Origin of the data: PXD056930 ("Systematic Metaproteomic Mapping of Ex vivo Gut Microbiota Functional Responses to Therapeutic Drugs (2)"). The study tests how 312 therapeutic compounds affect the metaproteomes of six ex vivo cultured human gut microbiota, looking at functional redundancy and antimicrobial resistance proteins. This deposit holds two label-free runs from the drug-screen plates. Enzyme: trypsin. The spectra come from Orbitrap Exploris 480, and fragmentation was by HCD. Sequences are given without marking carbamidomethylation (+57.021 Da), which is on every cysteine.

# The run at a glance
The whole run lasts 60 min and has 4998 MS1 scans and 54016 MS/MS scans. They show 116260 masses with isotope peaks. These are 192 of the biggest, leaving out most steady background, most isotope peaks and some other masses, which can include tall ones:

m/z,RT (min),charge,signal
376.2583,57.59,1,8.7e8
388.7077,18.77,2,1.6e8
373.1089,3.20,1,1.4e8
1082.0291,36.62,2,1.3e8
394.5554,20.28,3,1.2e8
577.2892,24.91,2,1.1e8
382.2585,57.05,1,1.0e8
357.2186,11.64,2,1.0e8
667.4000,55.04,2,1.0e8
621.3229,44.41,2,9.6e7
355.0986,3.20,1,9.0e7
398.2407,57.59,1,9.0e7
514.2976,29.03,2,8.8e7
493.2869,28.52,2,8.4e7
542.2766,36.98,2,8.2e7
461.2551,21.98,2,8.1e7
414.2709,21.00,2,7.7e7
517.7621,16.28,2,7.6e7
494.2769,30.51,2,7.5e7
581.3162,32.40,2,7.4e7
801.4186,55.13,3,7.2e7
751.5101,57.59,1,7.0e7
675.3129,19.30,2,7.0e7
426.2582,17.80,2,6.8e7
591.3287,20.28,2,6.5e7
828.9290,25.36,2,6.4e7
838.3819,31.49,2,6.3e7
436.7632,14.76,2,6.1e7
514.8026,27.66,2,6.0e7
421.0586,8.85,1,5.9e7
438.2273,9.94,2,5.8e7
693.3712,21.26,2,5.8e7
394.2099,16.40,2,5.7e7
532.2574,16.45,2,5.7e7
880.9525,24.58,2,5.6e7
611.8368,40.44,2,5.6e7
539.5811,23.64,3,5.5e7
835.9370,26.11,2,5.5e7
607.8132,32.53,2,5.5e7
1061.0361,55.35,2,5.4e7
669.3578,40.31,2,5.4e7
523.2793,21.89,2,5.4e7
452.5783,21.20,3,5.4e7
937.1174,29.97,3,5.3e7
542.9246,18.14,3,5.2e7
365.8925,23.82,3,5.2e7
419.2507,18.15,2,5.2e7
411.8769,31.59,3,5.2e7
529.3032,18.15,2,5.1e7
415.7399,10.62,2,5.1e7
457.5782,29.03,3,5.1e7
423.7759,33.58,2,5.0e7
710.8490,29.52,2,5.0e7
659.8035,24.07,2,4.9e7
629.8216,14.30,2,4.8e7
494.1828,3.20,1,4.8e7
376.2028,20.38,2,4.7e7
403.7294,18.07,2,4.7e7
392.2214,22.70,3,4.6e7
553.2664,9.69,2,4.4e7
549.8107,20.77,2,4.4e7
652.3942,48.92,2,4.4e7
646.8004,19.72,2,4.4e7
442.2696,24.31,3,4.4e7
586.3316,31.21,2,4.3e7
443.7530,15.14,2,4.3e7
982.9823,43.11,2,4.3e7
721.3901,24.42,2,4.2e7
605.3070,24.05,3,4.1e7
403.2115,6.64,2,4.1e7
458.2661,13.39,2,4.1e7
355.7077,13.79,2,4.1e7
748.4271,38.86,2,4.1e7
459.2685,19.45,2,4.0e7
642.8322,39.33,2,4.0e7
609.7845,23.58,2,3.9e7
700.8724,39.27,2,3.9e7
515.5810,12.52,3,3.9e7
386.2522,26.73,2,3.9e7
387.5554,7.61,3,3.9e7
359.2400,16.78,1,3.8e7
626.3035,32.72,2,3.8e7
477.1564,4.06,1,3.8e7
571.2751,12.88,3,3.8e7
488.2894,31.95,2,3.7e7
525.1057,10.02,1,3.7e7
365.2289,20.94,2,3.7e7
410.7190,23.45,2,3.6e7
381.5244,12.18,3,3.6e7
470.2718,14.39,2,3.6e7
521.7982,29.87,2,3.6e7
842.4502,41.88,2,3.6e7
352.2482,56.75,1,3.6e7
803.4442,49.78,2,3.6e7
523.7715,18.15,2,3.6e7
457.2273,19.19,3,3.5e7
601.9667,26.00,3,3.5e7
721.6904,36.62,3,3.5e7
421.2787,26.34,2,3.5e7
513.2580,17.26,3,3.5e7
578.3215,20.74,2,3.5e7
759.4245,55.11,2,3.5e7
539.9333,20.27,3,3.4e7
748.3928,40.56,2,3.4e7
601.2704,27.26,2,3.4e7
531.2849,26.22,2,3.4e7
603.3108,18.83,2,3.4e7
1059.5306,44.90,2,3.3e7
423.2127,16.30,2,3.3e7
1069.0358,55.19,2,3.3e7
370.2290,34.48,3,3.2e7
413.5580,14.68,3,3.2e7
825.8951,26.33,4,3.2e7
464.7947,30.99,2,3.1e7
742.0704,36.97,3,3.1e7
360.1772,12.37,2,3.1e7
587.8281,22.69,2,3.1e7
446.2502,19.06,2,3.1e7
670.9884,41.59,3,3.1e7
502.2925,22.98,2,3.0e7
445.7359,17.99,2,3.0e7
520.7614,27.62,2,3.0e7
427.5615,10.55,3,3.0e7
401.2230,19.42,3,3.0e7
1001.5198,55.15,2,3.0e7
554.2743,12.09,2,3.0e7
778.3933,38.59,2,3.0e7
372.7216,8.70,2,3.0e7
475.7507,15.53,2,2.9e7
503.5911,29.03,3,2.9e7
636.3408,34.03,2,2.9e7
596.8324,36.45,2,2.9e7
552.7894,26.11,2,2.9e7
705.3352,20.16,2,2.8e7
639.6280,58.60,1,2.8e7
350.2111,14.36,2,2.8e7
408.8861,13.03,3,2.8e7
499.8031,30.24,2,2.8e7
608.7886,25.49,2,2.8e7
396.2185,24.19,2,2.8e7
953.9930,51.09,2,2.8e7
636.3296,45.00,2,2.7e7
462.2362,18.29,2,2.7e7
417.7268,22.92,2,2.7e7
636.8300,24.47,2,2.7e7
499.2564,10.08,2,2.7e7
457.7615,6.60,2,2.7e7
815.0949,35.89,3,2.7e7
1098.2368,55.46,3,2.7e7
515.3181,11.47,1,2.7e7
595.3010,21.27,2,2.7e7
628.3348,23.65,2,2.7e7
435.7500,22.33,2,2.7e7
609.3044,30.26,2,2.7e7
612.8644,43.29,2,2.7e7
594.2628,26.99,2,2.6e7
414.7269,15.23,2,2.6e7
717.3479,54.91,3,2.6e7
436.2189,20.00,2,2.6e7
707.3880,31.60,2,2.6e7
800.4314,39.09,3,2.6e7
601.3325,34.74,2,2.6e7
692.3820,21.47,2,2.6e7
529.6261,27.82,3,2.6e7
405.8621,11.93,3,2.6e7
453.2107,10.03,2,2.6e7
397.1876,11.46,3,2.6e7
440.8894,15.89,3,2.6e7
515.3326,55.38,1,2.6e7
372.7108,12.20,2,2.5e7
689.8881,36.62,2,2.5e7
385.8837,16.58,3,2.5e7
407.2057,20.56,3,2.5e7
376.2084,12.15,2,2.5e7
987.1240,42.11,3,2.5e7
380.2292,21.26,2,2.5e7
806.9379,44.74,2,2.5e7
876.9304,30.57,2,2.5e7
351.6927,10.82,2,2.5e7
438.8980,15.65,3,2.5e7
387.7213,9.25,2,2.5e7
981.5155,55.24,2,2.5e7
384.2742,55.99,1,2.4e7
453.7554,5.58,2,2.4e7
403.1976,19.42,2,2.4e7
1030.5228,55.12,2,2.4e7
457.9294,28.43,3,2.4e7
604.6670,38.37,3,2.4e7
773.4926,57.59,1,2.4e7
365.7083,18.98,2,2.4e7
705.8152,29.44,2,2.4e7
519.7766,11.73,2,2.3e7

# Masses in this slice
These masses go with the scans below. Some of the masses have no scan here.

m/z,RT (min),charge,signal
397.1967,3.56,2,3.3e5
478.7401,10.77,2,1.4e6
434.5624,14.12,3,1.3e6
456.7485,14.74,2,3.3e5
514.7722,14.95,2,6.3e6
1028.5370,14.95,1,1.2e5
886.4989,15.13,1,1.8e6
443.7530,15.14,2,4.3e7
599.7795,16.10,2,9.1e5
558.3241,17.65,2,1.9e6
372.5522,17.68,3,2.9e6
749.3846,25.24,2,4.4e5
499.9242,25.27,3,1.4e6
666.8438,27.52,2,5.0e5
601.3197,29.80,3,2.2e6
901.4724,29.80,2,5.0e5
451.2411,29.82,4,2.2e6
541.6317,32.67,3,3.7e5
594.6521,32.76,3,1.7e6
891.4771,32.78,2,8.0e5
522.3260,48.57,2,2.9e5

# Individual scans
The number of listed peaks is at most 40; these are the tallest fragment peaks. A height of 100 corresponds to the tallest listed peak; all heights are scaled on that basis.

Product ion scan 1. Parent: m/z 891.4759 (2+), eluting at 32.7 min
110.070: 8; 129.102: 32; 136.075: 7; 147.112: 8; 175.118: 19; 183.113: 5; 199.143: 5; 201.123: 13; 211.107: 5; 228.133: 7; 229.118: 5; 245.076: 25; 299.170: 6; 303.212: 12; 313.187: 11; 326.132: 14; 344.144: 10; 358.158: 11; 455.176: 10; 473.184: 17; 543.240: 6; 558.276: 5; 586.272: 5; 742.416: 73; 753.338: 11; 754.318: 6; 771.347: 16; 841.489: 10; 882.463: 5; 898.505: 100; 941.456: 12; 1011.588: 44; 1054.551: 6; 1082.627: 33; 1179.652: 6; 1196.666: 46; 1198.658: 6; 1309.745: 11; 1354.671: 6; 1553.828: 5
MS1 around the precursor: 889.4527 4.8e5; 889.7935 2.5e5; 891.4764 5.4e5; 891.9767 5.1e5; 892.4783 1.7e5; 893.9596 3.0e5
Suggested sequence: EVDELNAIGVPNVEKR
Certainty: very high, 99%
Next best: none
Ion assignments: 898.505 (y8), 742.416 (y6), 1196.666 (y11), 1011.588 (y9), 1082.627 (y10), 245.076 (int. DE), 175.118 (y1), 473.184 (b4), 771.347 (b7), 326.132 (b3-H2O), 201.123 (a2), 303.212 (y2), 941.456 (b9), 358.158 (int. DEL), 753.338 (b7-H2O), 1309.745 (y12), 455.176 (b4-H2O), 344.144 (b3), 841.489 (y7), 228.133 (int. LN), 754.318 (b7-NH3), 1179.652 (y11-NH3), 299.170 (int. LNA), 229.118 (b2), 586.272 (b5), 882.463 (prec-H2O 2+), 1553.828 (y14), 211.107 (b2-H2O), 558.276 (a5)

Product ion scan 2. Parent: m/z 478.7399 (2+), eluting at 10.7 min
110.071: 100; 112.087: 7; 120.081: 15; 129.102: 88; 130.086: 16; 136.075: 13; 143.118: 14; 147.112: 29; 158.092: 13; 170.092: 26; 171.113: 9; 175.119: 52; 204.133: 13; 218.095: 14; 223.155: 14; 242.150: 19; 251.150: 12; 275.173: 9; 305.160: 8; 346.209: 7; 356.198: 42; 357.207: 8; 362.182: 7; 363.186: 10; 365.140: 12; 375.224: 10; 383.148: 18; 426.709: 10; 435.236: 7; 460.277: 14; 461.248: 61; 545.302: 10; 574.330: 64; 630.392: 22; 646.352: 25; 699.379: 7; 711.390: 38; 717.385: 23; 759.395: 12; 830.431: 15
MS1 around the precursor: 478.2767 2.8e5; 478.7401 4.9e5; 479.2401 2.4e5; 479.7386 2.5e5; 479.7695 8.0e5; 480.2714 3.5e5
Suggested sequence: NMHLSAQR
Certainty: very high, 98%
Next best: none
Ion assignments: 110.071 (immonium H), 574.330 (y5), 461.248 (y4), 175.119 (y1), 356.198 (y6 2+), 711.390 (y6), 383.148 (b3), 223.155 (int. HL-CO), 218.095 (a2), 158.092 (y1-NH3), 365.140 (b3-H2O), 251.150 (int. HL), 112.087 (immonium R-NH3)

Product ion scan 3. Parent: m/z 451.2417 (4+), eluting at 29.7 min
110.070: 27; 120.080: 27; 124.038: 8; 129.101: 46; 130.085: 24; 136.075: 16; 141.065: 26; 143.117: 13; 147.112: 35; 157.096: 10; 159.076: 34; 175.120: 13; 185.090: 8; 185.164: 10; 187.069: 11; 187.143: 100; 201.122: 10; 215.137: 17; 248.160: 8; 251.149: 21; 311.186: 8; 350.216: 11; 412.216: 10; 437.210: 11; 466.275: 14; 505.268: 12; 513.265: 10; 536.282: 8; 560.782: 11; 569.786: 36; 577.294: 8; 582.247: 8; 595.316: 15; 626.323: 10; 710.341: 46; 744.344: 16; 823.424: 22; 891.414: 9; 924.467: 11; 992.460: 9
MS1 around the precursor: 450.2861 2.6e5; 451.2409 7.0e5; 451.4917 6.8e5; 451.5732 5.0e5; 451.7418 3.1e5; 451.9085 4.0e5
Suggested sequence: GELHVIGATTLDEYRK
Certainty: very high, 99%
Next best: none
Ion assignments: 187.143 (int. TL-CO), 710.341 (y5), 129.101 (y1-H2O), 147.112 (y1), 159.076 (a2), 110.070 (immonium H), 130.085 (y1-NH3), 823.424 (y6), 251.149 (int. LH), 215.137 (int. TL), 136.075 (immonium Y), 595.316 (y4), 466.275 (y3), 350.216 (int. LHV), 924.467 (y7), 187.069 (b2), 437.210 (b4), 412.216 (y6 2+), 513.265 (y8 2+), 577.294 (y10 2+), 536.282 (b5)

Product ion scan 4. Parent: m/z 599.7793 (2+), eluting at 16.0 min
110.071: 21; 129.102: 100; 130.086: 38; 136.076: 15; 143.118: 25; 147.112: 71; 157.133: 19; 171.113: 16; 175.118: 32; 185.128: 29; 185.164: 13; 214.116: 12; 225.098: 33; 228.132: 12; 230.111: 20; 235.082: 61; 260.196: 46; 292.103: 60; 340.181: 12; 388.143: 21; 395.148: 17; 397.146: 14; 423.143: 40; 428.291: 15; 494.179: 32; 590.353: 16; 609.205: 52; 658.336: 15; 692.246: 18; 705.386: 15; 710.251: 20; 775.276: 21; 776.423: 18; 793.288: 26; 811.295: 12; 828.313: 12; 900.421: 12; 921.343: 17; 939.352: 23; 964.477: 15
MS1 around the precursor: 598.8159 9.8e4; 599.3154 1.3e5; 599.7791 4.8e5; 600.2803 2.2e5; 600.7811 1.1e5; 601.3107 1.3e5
Suggested sequence: HN(-nh3)GMADTTQLK
Certainty: moderate, 75%
Next best: none
Ion assignments: 129.102 (y1-H2O), 147.112 (y1), 235.082 (b2), 292.103 (b3), 609.205 (b6), 260.196 (y2), 423.143 (b4), 130.086 (y1-NH3), 494.179 (b5), 793.288 (b8-H2O), 939.352 (b9), 110.071 (immonium H), 230.111 (int. TQ), 710.251 (b7), 776.423 (y7), 692.246 (b7-H2O), 395.148 (a4), 921.343 (b9-H2O), 590.353 (y5), 964.477 (y9), 705.386 (y6), 397.146 (b8-H2O 2+), 811.295 (b8)

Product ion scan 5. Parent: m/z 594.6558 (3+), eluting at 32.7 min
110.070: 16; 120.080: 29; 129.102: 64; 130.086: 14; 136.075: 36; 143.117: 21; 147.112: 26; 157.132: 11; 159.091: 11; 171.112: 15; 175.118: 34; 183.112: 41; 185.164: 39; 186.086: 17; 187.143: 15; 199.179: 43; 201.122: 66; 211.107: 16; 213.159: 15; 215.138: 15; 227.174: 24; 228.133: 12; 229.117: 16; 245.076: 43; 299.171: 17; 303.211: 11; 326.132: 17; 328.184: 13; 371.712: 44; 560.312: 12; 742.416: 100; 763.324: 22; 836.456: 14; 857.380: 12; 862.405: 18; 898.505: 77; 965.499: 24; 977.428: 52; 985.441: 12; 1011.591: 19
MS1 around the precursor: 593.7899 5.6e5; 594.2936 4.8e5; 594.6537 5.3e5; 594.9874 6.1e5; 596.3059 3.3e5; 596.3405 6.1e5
The same neutral mass as scan 1, in a different charge state and at about the same time. Recurring here: scan 1's b2, y1, y2, y6, y8 and y9.
Suggested sequence: EVDELNAIGVPNVEKR
Certainty: high, 90%
Next best: none
Ion assignments: 742.416 (y6), 898.505 (y8), 201.122 (a2), 371.712 (y6 2+), 175.118 (y1), 1011.591 (y9), 299.171 (int. LNA), 326.132 (b3-H2O), 211.107 (b2-H2O), 229.117 (b2), 303.211 (y2)

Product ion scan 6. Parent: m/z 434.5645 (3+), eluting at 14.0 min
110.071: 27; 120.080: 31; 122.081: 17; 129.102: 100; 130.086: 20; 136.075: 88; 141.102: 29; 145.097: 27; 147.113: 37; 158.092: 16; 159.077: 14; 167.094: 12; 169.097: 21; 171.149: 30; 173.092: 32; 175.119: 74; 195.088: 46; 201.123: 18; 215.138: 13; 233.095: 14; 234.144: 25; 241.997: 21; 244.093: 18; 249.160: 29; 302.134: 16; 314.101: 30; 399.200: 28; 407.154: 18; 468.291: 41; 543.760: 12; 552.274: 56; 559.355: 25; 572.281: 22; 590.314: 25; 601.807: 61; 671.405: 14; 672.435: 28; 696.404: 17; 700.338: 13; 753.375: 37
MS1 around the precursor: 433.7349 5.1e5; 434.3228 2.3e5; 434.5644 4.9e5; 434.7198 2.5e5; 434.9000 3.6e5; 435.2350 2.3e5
Suggested sequence: VVNREDAETLR
Certainty: high, 90%
Next best: none
Ion assignments: 175.119 (y1), 601.807 (y10 2+), 552.274 (y9 2+), 171.149 (a2), 158.092 (y1-NH3), 302.134 (int. AET), 543.760 (y9-NH3 2+)

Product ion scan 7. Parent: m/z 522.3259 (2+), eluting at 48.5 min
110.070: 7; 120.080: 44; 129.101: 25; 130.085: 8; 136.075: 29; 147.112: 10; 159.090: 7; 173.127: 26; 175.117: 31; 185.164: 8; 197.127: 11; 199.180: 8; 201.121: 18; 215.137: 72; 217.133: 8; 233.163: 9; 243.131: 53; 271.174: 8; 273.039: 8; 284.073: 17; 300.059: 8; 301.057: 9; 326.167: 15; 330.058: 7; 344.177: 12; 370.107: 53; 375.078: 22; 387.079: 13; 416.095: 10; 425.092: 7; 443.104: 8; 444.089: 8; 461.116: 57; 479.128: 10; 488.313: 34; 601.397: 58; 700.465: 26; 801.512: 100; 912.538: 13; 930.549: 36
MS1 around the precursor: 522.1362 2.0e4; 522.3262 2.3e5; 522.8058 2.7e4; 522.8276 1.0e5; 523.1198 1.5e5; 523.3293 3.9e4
Suggested sequence: IETVLSLLR
Certainty: very high, 99%
Next best: none
Ion assignments: 801.512 (y7), 215.137 (a2), 601.397 (y5), 243.131 (b2), 930.549 (y8), 488.313 (y4), 175.117 (y1), 700.465 (y6), 173.127 (int. TV-CO), 201.121 (int. TV), 326.167 (b3-H2O), 912.538 (y8-H2O), 344.177 (b3), 271.174 (y2-NH3)

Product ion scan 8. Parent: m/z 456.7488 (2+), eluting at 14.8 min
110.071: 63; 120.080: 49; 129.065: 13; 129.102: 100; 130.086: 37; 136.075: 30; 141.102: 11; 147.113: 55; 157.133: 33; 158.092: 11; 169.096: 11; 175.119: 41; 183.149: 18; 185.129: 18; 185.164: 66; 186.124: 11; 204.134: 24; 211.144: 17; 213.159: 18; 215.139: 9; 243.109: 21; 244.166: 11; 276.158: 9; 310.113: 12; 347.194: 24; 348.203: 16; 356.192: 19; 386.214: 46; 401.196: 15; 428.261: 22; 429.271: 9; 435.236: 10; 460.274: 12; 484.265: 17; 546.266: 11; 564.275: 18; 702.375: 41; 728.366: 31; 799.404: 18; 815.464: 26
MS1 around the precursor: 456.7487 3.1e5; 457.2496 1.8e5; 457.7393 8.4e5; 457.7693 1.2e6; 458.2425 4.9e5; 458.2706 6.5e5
Suggested sequence: LAGGIDPNR
Certainty: high, 95%
Next best: none
Ion assignments: 386.214 (y3), 175.119 (y1), 157.133 (a2), 728.366 (y7), 799.404 (y8), 185.129 (b2), 158.092 (y1-NH3)

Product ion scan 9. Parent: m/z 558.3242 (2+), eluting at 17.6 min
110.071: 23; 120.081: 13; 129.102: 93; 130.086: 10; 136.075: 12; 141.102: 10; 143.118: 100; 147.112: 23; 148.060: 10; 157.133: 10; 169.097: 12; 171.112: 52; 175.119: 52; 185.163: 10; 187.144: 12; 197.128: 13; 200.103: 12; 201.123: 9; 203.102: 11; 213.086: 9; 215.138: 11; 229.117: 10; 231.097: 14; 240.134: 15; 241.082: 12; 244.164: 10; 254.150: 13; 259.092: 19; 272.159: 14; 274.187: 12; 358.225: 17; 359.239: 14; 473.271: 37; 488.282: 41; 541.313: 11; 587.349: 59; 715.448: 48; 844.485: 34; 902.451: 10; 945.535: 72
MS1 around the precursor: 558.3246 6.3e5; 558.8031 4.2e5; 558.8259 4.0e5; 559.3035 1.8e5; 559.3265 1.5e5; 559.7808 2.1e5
Suggested sequence: AVTEKVEALR
Certainty: very high, 99%
Next best: none
Ion assignments: 143.118 (a2), 945.535 (y8), 587.349 (y5), 171.112 (b2), 175.119 (y1), 715.448 (y6), 488.282 (y4), 473.271 (y8 2+), 844.485 (y7), 358.225 (y6 2+), 359.239 (y3), 231.097 (int. TE), 272.159 (b3), 254.150 (b3-H2O), 203.102 (int. TE-CO), 244.164 (a3), 229.117 (int. VE), 201.123 (int. VT), 213.086 (int. TE-H2O)

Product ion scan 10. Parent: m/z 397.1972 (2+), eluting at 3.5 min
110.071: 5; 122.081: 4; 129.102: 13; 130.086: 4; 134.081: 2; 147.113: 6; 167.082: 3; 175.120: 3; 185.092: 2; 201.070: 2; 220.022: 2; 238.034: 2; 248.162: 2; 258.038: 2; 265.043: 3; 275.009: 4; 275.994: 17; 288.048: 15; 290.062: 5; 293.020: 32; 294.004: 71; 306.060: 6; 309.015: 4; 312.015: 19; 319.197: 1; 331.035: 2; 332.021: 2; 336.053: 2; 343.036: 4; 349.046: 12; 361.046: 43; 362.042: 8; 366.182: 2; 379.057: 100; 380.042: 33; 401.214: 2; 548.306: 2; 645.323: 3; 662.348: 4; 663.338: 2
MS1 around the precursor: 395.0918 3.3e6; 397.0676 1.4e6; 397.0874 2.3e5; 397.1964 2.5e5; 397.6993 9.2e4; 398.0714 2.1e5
Suggested sequence: MNTQATK
Certainty: moderate, 80%
Next best: none
Ion assignments: 129.102 (y1-H2O), 147.113 (y1), 662.348 (y6), 130.086 (y1-NH3), 645.323 (y6-NH3), 548.306 (y5), 248.162 (y2), 319.197 (y3)

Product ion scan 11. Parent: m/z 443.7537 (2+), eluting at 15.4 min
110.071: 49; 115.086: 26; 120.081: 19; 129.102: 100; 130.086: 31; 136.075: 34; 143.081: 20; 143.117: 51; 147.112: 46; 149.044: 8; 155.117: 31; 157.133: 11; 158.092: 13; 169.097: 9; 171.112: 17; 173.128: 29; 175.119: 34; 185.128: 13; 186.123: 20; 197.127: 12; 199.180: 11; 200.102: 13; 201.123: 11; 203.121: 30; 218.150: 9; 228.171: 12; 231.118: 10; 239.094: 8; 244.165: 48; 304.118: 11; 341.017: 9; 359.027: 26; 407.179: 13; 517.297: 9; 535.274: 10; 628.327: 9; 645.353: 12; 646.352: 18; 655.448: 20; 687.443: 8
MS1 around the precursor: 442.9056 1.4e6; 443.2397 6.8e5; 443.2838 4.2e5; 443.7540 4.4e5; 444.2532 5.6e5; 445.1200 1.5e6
Suggested sequence: AAVQDALAK
Certainty: high, 90%
Next best: none
Ion assignments: 129.102 (y1-H2O), 147.112 (y1), 130.086 (y1-NH3), 115.086 (a2), 143.081 (b2), 645.353 (y6), 201.123 (y2-NH3), 218.150 (y2), 628.327 (y6-NH3), 517.297 (y5)

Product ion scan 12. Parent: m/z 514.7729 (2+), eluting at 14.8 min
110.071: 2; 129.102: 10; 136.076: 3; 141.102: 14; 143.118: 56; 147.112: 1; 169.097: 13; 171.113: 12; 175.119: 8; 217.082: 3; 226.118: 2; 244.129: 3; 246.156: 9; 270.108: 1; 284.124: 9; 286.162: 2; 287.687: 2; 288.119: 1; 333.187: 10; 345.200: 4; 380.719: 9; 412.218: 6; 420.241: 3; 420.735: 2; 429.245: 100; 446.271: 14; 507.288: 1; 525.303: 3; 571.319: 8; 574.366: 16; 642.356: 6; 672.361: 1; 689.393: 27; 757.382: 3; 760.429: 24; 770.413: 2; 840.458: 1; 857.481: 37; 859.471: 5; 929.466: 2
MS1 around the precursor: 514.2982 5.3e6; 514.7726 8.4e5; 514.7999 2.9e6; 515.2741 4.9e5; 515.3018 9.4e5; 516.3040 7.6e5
Suggested sequence: VATDAPIDAR
Certainty: high, 95%
Next best: none
Ion assignments: 143.118 (a2), 171.113 (b2), 284.124 (int. DAP), 246.156 (y2), 175.119 (y1), 571.319 (y5), 642.356 (y6), 757.382 (y7), 286.162 (y5 2+), 929.466 (y9), 288.119 (int. ATD), 270.108 (int. ATD-H2O)

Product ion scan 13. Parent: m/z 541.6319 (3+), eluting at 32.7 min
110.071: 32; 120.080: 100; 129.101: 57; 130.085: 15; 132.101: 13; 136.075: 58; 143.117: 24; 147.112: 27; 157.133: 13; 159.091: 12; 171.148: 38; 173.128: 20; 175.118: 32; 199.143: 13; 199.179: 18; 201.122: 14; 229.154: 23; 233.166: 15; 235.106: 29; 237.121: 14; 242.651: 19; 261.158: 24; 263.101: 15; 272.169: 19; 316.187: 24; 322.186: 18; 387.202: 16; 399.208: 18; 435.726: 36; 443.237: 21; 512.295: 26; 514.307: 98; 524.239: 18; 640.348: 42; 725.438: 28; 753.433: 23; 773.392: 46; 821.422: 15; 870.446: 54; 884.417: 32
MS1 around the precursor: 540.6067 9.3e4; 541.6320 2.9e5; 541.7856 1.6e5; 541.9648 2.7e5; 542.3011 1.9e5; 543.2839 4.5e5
Suggested sequence: RQNIQLPPMEQLR
Certainty: very high, 99%
Next best: none
Ion assignments: 870.446 (y7), 773.392 (y6), 640.348 (b5), 435.726 (y7 2+), 175.118 (y1), 725.438 (a6), 512.295 (b4), 753.433 (b6), 399.208 (b3), 387.202 (y6 2+)

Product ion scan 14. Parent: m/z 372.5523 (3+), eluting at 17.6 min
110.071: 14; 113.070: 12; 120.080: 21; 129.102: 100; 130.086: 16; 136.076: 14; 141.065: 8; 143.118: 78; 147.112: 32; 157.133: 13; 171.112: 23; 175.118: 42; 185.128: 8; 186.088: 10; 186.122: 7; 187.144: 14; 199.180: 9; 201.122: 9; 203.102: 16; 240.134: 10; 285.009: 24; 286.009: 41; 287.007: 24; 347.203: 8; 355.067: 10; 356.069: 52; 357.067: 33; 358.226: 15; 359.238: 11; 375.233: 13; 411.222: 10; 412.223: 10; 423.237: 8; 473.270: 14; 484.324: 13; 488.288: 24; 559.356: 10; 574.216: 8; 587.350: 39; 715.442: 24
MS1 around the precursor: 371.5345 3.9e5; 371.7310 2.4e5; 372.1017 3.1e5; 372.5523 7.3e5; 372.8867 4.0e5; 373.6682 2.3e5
The same neutral mass as scan 9, in a different charge state and at about the same time. The peaks in common include scan 9's b2, y1, y3, y5, y6, y6 2+ and y8 2+.
Suggested sequence: AVTEKVEALR
Certainty: very high, 99%
Next best: none
Ion assignments: 143.118 (a2), 175.118 (y1), 587.350 (y5), 715.442 (y6), 171.112 (b2), 358.226 (y6 2+), 473.270 (y8 2+), 359.238 (y3)

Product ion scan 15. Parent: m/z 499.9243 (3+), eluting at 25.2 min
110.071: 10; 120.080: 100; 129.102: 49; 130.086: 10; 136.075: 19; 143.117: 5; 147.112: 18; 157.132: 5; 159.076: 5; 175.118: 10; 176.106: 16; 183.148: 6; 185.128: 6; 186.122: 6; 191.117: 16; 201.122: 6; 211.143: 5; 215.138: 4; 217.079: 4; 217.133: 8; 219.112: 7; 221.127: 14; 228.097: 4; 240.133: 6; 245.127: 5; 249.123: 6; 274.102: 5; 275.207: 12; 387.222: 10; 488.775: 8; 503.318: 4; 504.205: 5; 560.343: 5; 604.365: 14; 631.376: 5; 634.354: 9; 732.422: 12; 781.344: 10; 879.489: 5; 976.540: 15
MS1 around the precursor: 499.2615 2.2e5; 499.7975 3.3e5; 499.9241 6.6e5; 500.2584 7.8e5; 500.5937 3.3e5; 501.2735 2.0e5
Suggested sequence: FTDGTPFTADAVKK
Certainty: very high, 99%
Next best: none
Ion assignments: 120.080 (immonium F), 129.102 (y1-H2O), 147.112 (y1), 976.540 (y9), 221.127 (a2), 732.422 (y7), 275.207 (y2), 130.086 (y1-NH3), 488.775 (y9 2+), 217.133 (int. PF-CO), 249.123 (b2), 631.376 (y6), 274.102 (int. TDG), 159.076 (int. GT), 879.489 (y8), 245.127 (int. PF), 560.343 (y5), 504.205 (b5-H2O), 217.079 (int. TD)

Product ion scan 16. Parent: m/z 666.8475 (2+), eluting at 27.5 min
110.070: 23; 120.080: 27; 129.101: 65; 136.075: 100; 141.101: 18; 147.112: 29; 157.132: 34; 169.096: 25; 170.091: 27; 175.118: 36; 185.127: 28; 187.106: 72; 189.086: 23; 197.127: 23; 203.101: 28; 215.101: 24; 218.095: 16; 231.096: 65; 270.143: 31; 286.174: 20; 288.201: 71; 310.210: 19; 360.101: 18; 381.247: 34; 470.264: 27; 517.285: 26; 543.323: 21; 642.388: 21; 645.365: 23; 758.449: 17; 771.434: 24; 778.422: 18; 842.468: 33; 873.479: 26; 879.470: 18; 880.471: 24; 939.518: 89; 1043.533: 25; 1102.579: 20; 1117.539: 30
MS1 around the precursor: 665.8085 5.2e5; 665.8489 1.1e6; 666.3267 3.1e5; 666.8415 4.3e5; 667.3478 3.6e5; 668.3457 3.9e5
Suggested sequence: TEYPAEVSPLAR
Certainty: very high, 99%
Next best: none
Ion assignments: 136.075 (immonium Y), 939.518 (y9), 231.096 (b2), 175.118 (y1), 842.468 (y8), 203.101 (a2), 470.264 (y9 2+), 771.434 (y7), 642.388 (y6), 543.323 (y5), 1102.579 (y10)

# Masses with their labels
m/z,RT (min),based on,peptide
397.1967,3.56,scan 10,MNTQATK (uncertain)
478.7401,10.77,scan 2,NMHLSAQR
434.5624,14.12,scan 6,VVNREDAETLR
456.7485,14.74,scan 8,LAGGIDPNR
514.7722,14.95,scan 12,VATDAPIDAR
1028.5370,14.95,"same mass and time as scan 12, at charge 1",VATDAPIDAR
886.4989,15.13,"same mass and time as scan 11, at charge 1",AAVQDALAK
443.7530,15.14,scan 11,AAVQDALAK
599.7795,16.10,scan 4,HN(-nh3)GMADTTQLK (uncertain)
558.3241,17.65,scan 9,AVTEKVEALR
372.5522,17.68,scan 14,AVTEKVEALR
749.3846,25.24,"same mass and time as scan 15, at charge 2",FTDGTPFTADAVKK
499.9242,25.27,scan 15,FTDGTPFTADAVKK
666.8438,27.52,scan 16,TEYPAEVSPLAR
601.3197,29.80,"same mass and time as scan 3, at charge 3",GELHVIGATTLDEYRK
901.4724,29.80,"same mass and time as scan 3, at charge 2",GELHVIGATTLDEYRK
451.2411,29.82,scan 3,GELHVIGATTLDEYRK
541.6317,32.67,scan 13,RQNIQLPPMEQLR
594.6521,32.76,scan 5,EVDELNAIGVPNVEKR
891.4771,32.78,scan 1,EVDELNAIGVPNVEKR
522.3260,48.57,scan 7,IETVLSLLR